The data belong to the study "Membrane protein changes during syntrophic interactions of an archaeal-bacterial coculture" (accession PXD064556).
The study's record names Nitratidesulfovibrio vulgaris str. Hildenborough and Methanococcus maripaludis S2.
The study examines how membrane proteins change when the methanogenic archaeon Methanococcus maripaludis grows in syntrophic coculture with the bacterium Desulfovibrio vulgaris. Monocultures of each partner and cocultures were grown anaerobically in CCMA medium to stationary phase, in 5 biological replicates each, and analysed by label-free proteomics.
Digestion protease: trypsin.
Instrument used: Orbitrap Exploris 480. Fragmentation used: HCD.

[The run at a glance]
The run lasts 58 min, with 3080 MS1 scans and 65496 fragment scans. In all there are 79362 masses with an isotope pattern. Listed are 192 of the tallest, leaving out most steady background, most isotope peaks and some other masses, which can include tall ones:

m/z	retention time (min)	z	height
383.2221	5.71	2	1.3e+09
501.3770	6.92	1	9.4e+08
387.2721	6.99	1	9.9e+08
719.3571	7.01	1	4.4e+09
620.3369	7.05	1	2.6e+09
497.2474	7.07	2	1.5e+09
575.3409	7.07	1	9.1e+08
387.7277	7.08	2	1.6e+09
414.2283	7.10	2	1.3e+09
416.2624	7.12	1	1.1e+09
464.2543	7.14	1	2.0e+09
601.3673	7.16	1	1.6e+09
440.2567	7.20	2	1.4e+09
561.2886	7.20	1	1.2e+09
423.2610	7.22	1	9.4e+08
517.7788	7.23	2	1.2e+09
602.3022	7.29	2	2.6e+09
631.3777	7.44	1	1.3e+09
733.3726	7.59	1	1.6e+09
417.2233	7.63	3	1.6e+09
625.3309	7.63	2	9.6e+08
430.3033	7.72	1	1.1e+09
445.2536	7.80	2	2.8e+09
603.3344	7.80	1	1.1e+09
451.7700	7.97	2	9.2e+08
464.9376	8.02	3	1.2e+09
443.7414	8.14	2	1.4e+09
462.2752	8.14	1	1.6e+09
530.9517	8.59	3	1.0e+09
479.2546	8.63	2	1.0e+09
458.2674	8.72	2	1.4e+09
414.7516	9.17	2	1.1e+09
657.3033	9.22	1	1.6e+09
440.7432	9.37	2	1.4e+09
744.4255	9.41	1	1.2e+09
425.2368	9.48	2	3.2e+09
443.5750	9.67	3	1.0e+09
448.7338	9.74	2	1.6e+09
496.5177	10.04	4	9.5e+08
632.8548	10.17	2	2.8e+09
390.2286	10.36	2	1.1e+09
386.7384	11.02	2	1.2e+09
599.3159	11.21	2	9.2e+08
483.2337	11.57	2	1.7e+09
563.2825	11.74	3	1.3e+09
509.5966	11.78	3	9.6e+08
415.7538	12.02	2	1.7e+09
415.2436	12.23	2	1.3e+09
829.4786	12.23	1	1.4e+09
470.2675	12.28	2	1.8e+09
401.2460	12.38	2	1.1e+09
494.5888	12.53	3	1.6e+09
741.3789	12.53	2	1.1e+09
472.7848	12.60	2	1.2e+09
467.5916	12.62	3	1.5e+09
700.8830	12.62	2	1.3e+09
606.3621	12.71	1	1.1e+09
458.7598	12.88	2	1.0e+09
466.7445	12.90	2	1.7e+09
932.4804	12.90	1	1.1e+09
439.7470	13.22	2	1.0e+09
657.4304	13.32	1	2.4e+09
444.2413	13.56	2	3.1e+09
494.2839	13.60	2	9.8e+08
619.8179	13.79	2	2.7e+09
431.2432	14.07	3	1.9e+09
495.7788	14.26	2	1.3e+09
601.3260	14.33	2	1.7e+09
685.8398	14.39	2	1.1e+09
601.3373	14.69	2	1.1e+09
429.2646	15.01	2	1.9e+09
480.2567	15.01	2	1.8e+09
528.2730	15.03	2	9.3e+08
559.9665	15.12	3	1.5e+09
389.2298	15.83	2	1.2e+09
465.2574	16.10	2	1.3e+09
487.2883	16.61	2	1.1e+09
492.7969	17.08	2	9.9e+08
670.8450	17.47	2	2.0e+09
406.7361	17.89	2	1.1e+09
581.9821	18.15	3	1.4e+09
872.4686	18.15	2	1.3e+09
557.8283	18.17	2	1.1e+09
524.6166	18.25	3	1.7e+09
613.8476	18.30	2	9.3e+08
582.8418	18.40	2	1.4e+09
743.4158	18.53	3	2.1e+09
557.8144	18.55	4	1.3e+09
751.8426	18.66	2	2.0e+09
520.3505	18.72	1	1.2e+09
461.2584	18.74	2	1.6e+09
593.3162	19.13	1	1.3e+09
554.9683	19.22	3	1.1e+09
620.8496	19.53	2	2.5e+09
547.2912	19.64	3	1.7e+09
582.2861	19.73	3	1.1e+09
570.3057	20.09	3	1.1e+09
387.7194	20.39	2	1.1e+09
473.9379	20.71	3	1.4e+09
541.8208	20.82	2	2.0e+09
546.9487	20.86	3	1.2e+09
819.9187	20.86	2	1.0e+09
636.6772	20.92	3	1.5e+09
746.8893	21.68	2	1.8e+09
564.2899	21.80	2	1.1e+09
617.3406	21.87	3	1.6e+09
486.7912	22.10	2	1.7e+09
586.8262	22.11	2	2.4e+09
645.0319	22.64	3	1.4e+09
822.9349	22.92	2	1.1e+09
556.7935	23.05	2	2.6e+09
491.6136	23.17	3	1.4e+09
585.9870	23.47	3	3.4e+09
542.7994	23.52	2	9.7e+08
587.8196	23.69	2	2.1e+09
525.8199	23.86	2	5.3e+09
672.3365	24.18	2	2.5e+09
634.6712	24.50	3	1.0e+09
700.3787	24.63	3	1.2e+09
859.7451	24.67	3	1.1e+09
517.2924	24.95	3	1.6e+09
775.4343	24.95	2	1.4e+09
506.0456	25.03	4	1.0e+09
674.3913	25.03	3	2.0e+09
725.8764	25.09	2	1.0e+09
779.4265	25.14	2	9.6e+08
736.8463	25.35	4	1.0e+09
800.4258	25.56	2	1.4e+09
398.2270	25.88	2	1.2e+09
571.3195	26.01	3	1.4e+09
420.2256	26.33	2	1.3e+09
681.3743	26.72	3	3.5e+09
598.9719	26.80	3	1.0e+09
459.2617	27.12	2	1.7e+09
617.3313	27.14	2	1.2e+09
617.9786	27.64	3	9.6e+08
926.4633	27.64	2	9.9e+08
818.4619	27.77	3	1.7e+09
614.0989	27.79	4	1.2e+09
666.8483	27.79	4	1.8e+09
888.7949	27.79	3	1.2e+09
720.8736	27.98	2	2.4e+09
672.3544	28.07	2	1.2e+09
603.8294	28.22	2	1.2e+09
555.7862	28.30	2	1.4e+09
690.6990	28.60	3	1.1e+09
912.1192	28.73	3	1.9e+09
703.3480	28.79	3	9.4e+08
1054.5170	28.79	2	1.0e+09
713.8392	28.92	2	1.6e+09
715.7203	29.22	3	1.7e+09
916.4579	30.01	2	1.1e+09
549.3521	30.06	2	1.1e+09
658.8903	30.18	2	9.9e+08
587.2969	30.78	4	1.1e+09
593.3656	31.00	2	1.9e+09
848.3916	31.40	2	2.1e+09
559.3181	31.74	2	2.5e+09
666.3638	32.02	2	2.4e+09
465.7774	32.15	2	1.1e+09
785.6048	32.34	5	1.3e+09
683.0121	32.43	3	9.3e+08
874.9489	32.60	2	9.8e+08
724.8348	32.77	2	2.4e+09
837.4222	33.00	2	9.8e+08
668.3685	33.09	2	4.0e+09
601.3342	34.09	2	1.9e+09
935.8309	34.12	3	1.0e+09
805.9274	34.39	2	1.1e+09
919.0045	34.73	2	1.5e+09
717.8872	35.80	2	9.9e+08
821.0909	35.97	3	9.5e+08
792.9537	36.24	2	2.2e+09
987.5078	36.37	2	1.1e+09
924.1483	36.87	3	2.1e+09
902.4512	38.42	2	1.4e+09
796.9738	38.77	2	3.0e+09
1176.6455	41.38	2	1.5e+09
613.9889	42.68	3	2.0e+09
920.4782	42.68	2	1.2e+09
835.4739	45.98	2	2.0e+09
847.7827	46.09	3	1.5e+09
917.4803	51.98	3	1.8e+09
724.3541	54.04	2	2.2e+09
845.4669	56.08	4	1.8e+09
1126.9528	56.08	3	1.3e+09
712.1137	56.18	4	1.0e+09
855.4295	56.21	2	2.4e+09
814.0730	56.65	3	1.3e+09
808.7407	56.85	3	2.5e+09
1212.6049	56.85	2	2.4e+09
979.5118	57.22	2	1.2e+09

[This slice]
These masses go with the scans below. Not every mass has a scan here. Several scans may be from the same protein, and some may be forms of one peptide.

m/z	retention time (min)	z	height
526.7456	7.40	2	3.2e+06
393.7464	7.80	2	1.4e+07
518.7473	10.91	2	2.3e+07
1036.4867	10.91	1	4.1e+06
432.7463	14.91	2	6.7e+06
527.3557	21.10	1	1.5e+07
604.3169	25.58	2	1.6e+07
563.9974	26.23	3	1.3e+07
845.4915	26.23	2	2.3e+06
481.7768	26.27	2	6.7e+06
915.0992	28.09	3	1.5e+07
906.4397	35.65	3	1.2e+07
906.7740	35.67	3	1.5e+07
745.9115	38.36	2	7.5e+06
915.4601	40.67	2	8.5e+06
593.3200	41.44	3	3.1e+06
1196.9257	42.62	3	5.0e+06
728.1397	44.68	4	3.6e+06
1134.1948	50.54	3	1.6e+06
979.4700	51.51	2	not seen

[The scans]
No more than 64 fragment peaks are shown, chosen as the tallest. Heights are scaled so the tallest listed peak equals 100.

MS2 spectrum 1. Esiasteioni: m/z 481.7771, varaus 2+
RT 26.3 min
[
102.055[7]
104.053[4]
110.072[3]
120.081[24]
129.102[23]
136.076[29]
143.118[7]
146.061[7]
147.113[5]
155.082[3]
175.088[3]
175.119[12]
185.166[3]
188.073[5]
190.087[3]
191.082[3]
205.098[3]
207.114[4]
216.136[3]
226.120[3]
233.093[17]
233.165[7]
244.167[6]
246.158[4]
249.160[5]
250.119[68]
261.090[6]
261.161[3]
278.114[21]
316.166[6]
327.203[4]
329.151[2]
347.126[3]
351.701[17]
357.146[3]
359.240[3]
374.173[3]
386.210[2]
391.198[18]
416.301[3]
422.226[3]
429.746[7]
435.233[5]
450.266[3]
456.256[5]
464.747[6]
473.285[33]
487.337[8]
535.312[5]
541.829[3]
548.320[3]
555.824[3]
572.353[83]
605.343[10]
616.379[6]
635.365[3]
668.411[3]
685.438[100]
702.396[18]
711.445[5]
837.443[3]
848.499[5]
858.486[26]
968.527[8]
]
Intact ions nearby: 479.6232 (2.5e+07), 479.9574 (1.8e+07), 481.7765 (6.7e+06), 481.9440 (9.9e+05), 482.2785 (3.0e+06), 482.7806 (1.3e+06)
Match: NYLVNLAR - fairly confident; or NYIVNLAR - doubtful
Fragment matches (best match): Imm-Y (136.076), y1 (175.119), y2 (246.158), a2 (250.119), b2-NH3 (261.090), b2 (278.114), LVN internal (327.203), y3 (359.240), b3-NH3 (374.173), b3 (391.198), y4-NH3 (456.256), y4 (473.285), y5 (572.353), y6-NH3 (668.411), y6 (685.438), y7 (848.499)

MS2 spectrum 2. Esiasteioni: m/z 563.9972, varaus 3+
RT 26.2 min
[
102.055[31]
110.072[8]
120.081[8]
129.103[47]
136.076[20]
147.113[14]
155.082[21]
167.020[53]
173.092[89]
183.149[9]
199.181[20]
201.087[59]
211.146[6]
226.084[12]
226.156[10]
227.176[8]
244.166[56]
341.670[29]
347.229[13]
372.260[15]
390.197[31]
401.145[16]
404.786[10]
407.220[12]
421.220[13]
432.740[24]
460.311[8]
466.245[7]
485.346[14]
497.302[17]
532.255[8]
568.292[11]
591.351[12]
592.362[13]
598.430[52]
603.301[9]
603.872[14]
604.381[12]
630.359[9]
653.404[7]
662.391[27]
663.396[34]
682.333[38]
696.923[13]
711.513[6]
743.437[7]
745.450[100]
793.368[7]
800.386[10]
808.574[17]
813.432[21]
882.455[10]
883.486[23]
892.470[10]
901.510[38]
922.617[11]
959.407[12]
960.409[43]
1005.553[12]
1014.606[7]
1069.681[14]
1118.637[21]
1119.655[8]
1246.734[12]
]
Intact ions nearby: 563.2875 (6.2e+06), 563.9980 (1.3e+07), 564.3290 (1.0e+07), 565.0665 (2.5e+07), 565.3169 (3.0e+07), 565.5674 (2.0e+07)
Match: AEPSVHFNPILLKPK - confident
Fragment matches: Imm-E (102.055), Imm-H (110.072), Imm-F (120.081), y1-H2O (129.103), y1 (147.113), a2 (173.092), b2 (201.087), y2-H2O (226.156), y2 (244.166), y3 (372.260), y7²⁺ (404.786), PSVH internal (421.220), y4 (485.346), y13³⁺ (497.302), PSVHF internal (568.292), y5 (598.430), y10²⁺ (603.872), y11²⁺ (653.404), PSVHFN internal (682.333), y12²⁺ (696.923), y6 (711.513), y13²⁺ (745.450), y7 (808.574), y8 (922.617), y9 (1069.681)
Probable second peptide in the scan: ENGYAMISIK (2+, m/z 563.29): y3 (347.229), y4 (460.311), y5 (591.351), y6 (662.391)

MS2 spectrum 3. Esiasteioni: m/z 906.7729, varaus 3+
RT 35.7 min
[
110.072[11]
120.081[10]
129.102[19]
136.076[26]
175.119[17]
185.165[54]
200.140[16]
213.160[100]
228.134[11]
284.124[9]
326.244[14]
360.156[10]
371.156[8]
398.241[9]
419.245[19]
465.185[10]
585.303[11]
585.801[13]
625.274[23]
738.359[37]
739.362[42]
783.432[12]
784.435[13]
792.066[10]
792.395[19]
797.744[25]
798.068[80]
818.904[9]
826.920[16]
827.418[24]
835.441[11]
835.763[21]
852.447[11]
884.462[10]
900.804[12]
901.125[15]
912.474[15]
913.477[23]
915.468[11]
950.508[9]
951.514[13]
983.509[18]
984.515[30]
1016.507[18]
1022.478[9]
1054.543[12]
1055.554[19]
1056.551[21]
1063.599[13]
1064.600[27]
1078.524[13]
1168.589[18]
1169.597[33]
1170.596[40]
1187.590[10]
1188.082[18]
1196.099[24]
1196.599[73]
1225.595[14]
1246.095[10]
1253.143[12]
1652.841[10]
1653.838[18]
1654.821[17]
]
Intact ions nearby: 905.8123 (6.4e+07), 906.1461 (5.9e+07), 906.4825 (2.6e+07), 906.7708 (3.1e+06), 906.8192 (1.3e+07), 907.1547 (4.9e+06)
Match: NLSKIEDDTYAELFNENMDKLSK at M+1 - tentative
Fragment matches: Imm-F (120.081), y1-H2O (129.102), Imm-Y (136.076), a2 (200.140), b2 (228.134), b13-NH3²⁺ (738.359), y7 (835.441), b9 (1016.507), y9 (1078.524), y10 (1225.595)

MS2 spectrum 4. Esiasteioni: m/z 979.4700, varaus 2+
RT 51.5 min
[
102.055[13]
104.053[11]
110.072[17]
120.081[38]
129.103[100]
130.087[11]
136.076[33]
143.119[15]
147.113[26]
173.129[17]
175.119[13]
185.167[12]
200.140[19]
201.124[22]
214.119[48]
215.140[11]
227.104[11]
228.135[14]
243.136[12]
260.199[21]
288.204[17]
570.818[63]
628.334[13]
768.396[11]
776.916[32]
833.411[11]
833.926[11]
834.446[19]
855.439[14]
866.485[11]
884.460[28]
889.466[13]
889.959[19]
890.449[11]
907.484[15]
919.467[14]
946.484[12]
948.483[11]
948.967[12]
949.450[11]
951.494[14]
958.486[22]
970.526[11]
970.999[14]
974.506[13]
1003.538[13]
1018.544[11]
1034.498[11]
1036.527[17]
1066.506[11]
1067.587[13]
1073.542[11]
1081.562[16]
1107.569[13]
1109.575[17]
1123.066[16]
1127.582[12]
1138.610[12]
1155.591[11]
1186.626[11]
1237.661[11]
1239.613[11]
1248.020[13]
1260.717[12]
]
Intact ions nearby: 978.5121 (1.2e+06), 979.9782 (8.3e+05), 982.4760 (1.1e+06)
Match: no reliable match

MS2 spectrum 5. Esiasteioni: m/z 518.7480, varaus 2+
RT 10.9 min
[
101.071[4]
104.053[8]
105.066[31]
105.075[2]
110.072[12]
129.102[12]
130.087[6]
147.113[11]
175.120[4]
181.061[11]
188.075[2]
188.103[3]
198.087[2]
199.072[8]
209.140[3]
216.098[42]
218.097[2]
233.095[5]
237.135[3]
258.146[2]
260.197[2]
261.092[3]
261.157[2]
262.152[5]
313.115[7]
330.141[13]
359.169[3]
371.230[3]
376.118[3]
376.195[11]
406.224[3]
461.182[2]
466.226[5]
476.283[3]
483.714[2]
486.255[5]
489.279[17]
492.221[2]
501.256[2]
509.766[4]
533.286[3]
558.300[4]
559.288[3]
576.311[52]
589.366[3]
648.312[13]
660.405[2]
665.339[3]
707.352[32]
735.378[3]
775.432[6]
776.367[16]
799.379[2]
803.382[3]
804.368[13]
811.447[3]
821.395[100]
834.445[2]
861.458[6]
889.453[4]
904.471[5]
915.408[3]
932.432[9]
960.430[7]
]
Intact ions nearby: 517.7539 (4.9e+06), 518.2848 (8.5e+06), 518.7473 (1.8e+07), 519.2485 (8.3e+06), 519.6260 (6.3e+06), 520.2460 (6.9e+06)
Match: SQNMSLNSR - confident
Fragment matches: Imm-Q (101.071), Imm-M (104.053), y1 (175.120), a2 (188.103), b2-H2O (198.087), b2-NH3 (199.072), b2 (216.098), y2 (262.152), b3-NH3 (313.115), b3 (330.141), y3-NH3 (359.169), y3 (376.195), b4 (461.182), y8-H2O²⁺ (466.226), y4 (489.279), y5-H2O (558.300), y5-NH3 (559.288), y5 (576.311), y6 (707.352), y7-H2O (803.382), y7-NH3 (804.368), y7 (821.395), y8-NH3 (932.432)

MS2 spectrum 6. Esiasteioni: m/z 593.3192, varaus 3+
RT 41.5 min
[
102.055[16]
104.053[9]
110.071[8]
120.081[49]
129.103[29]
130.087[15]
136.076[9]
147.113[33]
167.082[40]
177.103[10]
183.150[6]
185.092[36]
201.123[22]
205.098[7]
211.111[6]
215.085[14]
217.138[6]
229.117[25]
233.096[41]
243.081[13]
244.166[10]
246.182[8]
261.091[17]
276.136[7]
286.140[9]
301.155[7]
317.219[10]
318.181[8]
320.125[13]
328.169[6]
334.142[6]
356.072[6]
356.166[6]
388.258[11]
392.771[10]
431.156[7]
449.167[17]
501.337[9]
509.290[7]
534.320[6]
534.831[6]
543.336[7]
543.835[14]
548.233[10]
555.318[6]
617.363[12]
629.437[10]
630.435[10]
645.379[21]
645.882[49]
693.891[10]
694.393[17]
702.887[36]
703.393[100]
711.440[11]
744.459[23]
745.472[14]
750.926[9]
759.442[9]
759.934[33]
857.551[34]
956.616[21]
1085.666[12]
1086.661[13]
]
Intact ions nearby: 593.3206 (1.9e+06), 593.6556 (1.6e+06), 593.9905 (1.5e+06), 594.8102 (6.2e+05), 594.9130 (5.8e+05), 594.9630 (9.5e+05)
Match: unknown

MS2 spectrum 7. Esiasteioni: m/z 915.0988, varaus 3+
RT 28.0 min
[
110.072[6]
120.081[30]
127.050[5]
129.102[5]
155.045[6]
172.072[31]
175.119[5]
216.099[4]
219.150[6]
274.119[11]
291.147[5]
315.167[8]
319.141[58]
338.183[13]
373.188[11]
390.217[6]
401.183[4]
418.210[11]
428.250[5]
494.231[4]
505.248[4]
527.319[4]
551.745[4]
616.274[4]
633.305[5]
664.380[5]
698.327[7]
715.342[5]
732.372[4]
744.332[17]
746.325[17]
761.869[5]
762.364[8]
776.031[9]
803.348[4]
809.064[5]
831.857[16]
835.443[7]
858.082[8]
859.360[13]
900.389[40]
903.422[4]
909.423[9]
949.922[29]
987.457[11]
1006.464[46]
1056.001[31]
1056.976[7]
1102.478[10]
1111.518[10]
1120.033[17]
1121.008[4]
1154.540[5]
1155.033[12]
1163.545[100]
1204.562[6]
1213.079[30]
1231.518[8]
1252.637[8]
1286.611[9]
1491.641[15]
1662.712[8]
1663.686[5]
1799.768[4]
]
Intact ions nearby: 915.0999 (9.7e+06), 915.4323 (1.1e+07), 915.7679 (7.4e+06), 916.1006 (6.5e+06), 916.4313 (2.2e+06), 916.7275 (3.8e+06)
Match: GNFVSQVIVHGNPYEDKDYNEYR - confident
Fragment matches: Imm-H (110.072), Imm-F (120.081), b2-NH3 (155.045), b2 (172.072), y1 (175.119), SQ internal (216.099), a3 (291.147), VSQ internal (315.167), b3 (319.141), y2 (338.183), a4 (390.217), b4-NH3 (401.183), b4 (418.210), SQVI internal (428.250), y7²⁺ (494.231), b5 (505.248), y8²⁺ (551.745), b6 (633.305), b7-NH3 (715.342), b7 (732.372), y5 (744.332), y11²⁺ (746.325), y12²⁺ (803.348), y13²⁺ (831.857), y21³⁺ (858.082), y6 (859.360), y14²⁺ (900.389), prec-NH3³⁺ (909.423), y15²⁺ (949.922), y7 (987.457), y16²⁺ (1006.464), y17²⁺ (1056.001), y8 (1102.478), y18-NH3²⁺ (1111.518), y18²⁺ (1120.033), y19-H2O²⁺ (1154.540), y19-NH3²⁺ (1155.033), y19²⁺ (1163.545), y20-NH3²⁺ (1204.562), y20²⁺ (1213.079), y9 (1231.518), b12 (1252.637), y21²⁺ (1286.611), y11 (1491.641), y13 (1662.712), y14 (1799.768)

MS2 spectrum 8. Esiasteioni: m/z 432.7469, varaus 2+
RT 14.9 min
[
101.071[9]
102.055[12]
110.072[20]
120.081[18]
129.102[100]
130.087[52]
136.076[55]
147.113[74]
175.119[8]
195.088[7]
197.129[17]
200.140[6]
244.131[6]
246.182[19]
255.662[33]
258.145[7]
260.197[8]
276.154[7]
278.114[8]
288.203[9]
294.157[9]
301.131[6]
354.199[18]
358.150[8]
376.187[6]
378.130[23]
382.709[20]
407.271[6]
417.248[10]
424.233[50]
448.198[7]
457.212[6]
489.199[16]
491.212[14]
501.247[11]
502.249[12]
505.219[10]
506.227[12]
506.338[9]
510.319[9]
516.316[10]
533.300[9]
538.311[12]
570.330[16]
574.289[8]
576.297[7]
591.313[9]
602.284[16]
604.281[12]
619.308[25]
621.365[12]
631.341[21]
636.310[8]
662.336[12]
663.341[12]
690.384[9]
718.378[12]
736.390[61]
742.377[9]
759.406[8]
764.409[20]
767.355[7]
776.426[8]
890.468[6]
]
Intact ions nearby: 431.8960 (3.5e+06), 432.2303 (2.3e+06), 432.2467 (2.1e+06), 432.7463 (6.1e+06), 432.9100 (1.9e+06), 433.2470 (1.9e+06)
Match: KDDFLVK - confident
Fragment matches: Imm-F (120.081), y1-H2O (129.102), y1-NH3 (130.087), y1 (147.113), b2 (244.131), y2 (246.182), DFL internal (376.187), DDF internal (378.130), prec-NH3²⁺ (424.233), b4-NH3 (489.199), DDFL internal (491.212), b4 (506.227), y4 (506.338), a5 (591.313), b5-NH3 (602.284), b5 (619.308), y5 (621.365), a6 (690.384), b6 (718.378), y6 (736.390)
Probable second peptide in the scan: AGRGPVQDVEIR (3+, m/z 432.91): y1 (175.119), y2 (288.203), y3 (417.248), y4 (516.316), b6 (538.311), y5 (631.341), y6 (759.406)

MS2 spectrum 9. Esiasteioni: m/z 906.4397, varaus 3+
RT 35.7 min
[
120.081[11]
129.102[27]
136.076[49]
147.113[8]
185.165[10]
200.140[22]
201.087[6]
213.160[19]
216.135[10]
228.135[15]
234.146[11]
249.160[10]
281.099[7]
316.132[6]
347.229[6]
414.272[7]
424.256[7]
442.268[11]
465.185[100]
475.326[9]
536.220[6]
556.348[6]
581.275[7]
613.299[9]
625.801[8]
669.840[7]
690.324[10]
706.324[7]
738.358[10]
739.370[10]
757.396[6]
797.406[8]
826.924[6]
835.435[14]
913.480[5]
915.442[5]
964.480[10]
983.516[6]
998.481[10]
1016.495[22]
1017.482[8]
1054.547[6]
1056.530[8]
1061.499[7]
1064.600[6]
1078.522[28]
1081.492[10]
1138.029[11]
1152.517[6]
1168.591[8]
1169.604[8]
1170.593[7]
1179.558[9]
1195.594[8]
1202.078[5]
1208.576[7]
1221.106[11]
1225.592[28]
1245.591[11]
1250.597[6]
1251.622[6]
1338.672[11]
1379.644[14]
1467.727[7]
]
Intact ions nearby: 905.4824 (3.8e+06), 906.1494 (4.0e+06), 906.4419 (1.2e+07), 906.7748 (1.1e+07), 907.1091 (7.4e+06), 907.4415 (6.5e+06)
Match: NLSKIEDDTYAELFNENMDKLSK - confident
Fragment matches: Imm-F (120.081), y1-H2O (129.102), Imm-Y (136.076), y1 (147.113), a2 (200.140), AE internal (201.087), y2-H2O (216.135), b2 (228.135), y2 (234.146), y3 (347.229), y4 (475.326), b5 (556.348), b10-H2O²⁺ (581.275), y10²⁺ (613.299), b11²⁺ (625.801), y11²⁺ (669.840), b12²⁺ (690.324), b13-NH3²⁺ (738.358), y7 (835.435), b8 (915.442), y8 (964.480), b9-H2O (998.481), b9 (1016.495), y9-NH3 (1061.499), y9 (1078.522), y18²⁺ (1081.492), y19²⁺ (1138.029), b10 (1179.558), y20²⁺ (1202.078), y10-NH3 (1208.576), y10 (1225.592), y21²⁺ (1245.591), b11 (1250.597), y11 (1338.672), b12 (1379.644), y12 (1467.727)

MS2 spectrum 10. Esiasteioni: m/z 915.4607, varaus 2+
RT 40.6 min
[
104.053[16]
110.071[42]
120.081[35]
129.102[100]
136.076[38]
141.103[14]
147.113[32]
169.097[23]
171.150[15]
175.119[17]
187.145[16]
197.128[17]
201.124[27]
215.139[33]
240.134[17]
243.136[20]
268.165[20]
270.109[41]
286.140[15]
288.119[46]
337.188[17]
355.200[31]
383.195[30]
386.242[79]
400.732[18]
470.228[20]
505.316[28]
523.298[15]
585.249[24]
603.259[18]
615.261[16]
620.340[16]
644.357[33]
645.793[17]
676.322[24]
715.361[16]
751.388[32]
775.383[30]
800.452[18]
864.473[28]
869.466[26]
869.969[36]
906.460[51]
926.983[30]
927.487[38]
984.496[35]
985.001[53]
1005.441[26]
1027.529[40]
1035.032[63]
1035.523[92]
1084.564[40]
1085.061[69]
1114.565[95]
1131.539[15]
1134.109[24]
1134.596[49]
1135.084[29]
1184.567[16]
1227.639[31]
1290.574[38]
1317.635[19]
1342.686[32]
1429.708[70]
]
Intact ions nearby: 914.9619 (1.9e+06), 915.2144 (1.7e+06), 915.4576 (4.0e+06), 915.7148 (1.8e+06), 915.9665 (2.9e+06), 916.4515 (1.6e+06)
Match: unidentified

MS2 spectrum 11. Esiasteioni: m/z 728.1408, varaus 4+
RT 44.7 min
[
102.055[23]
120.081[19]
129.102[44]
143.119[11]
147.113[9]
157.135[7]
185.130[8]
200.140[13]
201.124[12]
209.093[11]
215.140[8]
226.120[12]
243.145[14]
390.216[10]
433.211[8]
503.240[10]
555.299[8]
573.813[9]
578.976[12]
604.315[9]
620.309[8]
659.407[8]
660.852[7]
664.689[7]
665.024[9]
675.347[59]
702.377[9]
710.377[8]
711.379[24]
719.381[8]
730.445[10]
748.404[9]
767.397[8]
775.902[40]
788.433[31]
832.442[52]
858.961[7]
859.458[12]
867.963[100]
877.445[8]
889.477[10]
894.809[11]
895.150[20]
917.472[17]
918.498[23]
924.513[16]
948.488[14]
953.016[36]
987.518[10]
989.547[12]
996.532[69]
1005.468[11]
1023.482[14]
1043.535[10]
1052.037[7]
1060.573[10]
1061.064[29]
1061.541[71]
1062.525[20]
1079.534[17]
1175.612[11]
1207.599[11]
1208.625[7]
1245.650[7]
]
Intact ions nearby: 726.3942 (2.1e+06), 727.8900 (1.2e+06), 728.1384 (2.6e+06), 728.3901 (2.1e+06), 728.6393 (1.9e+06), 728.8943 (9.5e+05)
Match: no peptide assigned

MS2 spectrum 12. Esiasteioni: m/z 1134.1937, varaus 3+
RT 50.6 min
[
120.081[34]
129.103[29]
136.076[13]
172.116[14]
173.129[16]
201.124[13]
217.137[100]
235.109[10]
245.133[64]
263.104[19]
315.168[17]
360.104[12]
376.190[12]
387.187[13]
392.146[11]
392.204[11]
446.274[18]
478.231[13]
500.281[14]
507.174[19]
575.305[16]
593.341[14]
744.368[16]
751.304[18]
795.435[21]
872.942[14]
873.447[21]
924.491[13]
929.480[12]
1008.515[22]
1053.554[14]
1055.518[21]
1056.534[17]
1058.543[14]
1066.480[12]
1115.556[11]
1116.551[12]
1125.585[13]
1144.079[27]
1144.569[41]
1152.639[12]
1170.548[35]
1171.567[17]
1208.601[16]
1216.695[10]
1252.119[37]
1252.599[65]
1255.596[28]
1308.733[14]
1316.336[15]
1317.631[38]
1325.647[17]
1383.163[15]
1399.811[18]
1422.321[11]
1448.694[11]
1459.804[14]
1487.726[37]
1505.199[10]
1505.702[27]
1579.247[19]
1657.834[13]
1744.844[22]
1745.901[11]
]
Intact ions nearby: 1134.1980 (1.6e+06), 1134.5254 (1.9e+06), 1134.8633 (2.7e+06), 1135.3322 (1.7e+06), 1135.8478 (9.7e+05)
Match: MLFDEDFSEGDVGTISGLGLFDMETTFGNKK - confident
Fragment matches: Imm-F (120.081), y1-H2O (129.103), IS-CO internal (173.129), IS internal (201.124), a2 (217.137), FS internal (235.109), b2 (245.133), FD internal (263.104), SGLG internal (315.168), DED internal (360.104), LFD internal (376.190), FDE internal (392.146), b3 (392.204), y4 (446.274), FDED internal (507.174), y5 (593.341), y13²⁺ (744.368), b6 (751.304), y7 (795.435), y16²⁺ (872.942), y16²⁺ M+1 (873.447), y8 (924.491), y17²⁺ (929.480), y19²⁺ (1008.515), y9 (1055.518), y21²⁺ (1115.556), y22²⁺ (1144.079), y10 (1170.548), y23²⁺ (1208.601), y24²⁺ (1252.119), y11 (1317.631), y25²⁺ (1325.647), y26²⁺ (1383.163), y13 (1487.726), y28²⁺ (1505.199), y28²⁺ M+1 (1505.702), y15 (1657.834), y16 (1744.844)

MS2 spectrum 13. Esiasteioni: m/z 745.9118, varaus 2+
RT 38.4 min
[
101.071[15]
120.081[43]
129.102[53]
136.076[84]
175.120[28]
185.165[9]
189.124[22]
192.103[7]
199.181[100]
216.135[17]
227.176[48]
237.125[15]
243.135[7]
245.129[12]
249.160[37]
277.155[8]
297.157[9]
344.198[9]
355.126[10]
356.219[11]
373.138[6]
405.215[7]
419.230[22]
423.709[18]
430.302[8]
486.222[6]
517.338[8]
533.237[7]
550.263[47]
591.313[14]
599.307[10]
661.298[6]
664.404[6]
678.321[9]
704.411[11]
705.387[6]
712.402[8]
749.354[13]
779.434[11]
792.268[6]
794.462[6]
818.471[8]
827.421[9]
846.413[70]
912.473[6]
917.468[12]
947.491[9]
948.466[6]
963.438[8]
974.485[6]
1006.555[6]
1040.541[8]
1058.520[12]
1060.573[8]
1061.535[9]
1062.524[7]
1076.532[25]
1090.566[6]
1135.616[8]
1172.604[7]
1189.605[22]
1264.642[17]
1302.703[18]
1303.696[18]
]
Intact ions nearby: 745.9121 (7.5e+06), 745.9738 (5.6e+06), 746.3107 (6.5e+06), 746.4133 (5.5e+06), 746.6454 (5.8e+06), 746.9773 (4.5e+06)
Match: IIEENLDFSKIIG - confident
Fragment matches: Imm-F (120.081), y2 (189.124), a2 (199.181), b2 (227.176), EEN-H2O internal (355.126), b3 (356.219), EEN internal (373.138), y4 (430.302), IEEN internal (486.222), y5 (517.338), b5 (599.307), y6 (664.404), b6 (712.402), y7 (779.434), b7 (827.421), b8 (974.485), y9 (1006.555), b9 (1061.535), y10 (1135.616), b10-NH3 (1172.604), b10 (1189.605), y11 (1264.642), b11 (1302.703), b11 M+1 (1303.696)

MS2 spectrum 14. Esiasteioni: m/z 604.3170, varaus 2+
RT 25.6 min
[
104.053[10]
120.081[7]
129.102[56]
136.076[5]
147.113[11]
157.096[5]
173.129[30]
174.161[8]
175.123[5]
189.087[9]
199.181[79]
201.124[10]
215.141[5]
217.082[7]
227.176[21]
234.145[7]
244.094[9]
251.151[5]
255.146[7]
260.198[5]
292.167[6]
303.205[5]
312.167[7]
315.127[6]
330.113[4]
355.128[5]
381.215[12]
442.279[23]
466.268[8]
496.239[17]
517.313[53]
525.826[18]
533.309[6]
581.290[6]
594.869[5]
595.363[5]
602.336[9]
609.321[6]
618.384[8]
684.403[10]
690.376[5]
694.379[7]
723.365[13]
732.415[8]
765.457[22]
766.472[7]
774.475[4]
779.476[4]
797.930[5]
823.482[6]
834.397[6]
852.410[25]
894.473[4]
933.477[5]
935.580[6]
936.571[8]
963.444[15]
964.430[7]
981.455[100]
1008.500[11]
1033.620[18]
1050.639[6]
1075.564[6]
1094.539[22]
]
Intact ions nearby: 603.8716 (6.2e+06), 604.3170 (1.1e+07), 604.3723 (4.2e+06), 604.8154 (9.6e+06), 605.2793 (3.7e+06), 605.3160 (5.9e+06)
Relative to scan 13, this peptide measures about 283.19 Da lighter. Recurring here: scan 13's b2. Moved by the same mass: that scan's y4 to 147.113 (y1 here), y5 to 234.145 (y2 here), y6 to 381.215 (y3 here), y7 to 496.239 (y4 here), y9 to 723.365 (y6 here).
Match: IIEENLDFSK - confident
Fragment matches: Imm-F (120.081), y1-H2O (129.102), y1 (147.113), a2 (199.181), b2 (227.176), y2 (234.145), EN internal (244.094), y3 (381.215), y4 (496.239), b5-H2O (581.290), y5 (609.321), b6-H2O (694.379), y6 (723.365), y7-H2O (834.397), y7 (852.410), y8-H2O (963.444), y8-NH3 (964.430), y8 (981.455), y9 (1094.539)

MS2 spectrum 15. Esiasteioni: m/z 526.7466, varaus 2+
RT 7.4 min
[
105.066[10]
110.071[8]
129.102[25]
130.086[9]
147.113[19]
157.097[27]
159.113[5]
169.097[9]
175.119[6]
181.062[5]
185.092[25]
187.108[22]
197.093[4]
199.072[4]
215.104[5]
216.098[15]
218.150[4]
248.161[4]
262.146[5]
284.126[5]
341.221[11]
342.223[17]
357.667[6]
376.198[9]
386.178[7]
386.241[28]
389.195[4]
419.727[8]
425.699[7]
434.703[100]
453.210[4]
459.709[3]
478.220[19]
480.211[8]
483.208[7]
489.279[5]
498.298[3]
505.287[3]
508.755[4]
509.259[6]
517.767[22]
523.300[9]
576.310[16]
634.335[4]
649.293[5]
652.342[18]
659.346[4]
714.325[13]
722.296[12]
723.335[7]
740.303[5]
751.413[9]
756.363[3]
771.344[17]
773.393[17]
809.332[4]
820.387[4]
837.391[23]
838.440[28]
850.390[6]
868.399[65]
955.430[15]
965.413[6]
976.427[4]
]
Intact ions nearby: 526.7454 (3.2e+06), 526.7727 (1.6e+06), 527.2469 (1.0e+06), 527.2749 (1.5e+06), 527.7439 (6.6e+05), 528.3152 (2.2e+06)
Against scan 5, this peptide measures about 16.00 Da heavier. The peaks in common include that scan's b2, y1, y3, y4 and y5. Shifted by that mass: scan 5's y7 to 837.391.
Match: SQNM[Oxidation]SLNSR - fairly confident
Fragment matches: y1 (175.119), b2-NH3 (199.072), b2 (216.098), y3 (376.198), y4 (489.279), y5 (576.310), y6-CH4SO (659.346), y7-CH4SO (773.393), y7 (837.391)
Probable second peptide in the scan: PSPGPHSMDK (2+, m/z 526.75): y1 (147.113), b2 (185.092), y4 (480.211), y6 (714.325), y7 (771.344), y8 (868.399), y9 (955.430)

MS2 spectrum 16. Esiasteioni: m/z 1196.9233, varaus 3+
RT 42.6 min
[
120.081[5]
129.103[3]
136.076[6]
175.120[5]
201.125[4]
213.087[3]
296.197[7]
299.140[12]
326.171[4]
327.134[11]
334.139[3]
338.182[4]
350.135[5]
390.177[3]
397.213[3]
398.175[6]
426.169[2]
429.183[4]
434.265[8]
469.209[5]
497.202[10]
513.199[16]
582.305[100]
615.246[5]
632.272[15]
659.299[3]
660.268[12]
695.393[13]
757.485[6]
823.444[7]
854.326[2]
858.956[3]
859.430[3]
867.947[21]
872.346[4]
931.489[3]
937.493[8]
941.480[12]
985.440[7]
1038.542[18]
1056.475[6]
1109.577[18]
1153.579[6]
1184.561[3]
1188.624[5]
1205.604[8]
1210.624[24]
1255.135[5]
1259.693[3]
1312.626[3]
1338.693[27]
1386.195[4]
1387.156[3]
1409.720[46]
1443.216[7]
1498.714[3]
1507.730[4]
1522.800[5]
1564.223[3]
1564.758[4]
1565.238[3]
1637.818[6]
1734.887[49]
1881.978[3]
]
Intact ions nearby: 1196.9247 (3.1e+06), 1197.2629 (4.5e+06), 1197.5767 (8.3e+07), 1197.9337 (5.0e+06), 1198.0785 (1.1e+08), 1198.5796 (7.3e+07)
Match: ISIFNQ[Deamidated]NFDVSGYELHEGYSVSNETPLISLSK - doubtful; or ISIFNQN[Deamidated]FDVSGYELHEGYSVSNETPLISLSK - doubtful; or ISIFN[Deamidated]QNFDVSGYELHEGYSVSNETPLISLSK - doubtful; or ISIFNQNFDVSGYELHEGYSVSNETPLISLSK at M+1 - doubtful
Fragment matches (best match): Imm-F (120.081), y1-H2O (129.103), Imm-Y (136.076), b2 (201.125), b3-H2O (296.197), y4 (434.265), y7 (757.485), y21-NH3²⁺ (1153.579), y22²⁺ (1205.604), y23²⁺ (1255.135), y24²⁺ (1312.626), y25²⁺ (1386.195), y26²⁺ (1443.216), y27-H2O²⁺ (1498.714), y27²⁺ (1507.730), y28²⁺ (1564.758)

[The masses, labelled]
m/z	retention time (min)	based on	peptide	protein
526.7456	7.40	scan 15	SQNM[Oxidation]SLNSR	cobQ
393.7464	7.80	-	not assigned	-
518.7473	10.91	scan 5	SQNMSLNSR	cobQ
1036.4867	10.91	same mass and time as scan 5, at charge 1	SQNMSLNSR	cobQ
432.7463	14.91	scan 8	KDDFLVK	cobQ
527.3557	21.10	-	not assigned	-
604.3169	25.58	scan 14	IIEENLDFSK	cobQ
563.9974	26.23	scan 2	AEPSVHFNPILLKPK	cobQ
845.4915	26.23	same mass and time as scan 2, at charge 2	AEPSVHFNPILLKPK	cobQ
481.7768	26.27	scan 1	NYLVNLAR	cobQ
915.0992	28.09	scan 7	GNFVSQVIVHGNPYEDKDYNEYR	cobQ
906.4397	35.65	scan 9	NLSKIEDDTYAELFNENMDKLSK	cobQ
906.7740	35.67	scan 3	NLSKIEDDTYAELFNENMDKLSK at M+1 (uncertain)	cobQ, if the peptide is right
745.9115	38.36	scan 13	IIEENLDFSKIIG	cobQ
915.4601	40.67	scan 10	not assigned	-
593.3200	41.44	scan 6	not assigned	-
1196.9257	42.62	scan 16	ISIFNQ[Deamidated]NFDVSGYELHEGYSVSNETPLISLSK (uncertain)	cobQ
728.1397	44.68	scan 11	not assigned	-
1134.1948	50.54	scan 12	MLFDEDFSEGDVGTISGLGLFDMETTFGNKK	cobQ
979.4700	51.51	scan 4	not assigned	-

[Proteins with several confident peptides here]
- Scans 1, 2, 5, 7, 8, 9, 12, 13, 14, 15 and 16: 10 peptides of Probable cobyric acid synthase (cobQ, Q6LXX9). These scans cover residues 39-47, 68-105, 108-114, 339-369, 378-409, 446-453 and 457-492 of its 492 residues. Scan 3 may belong here too.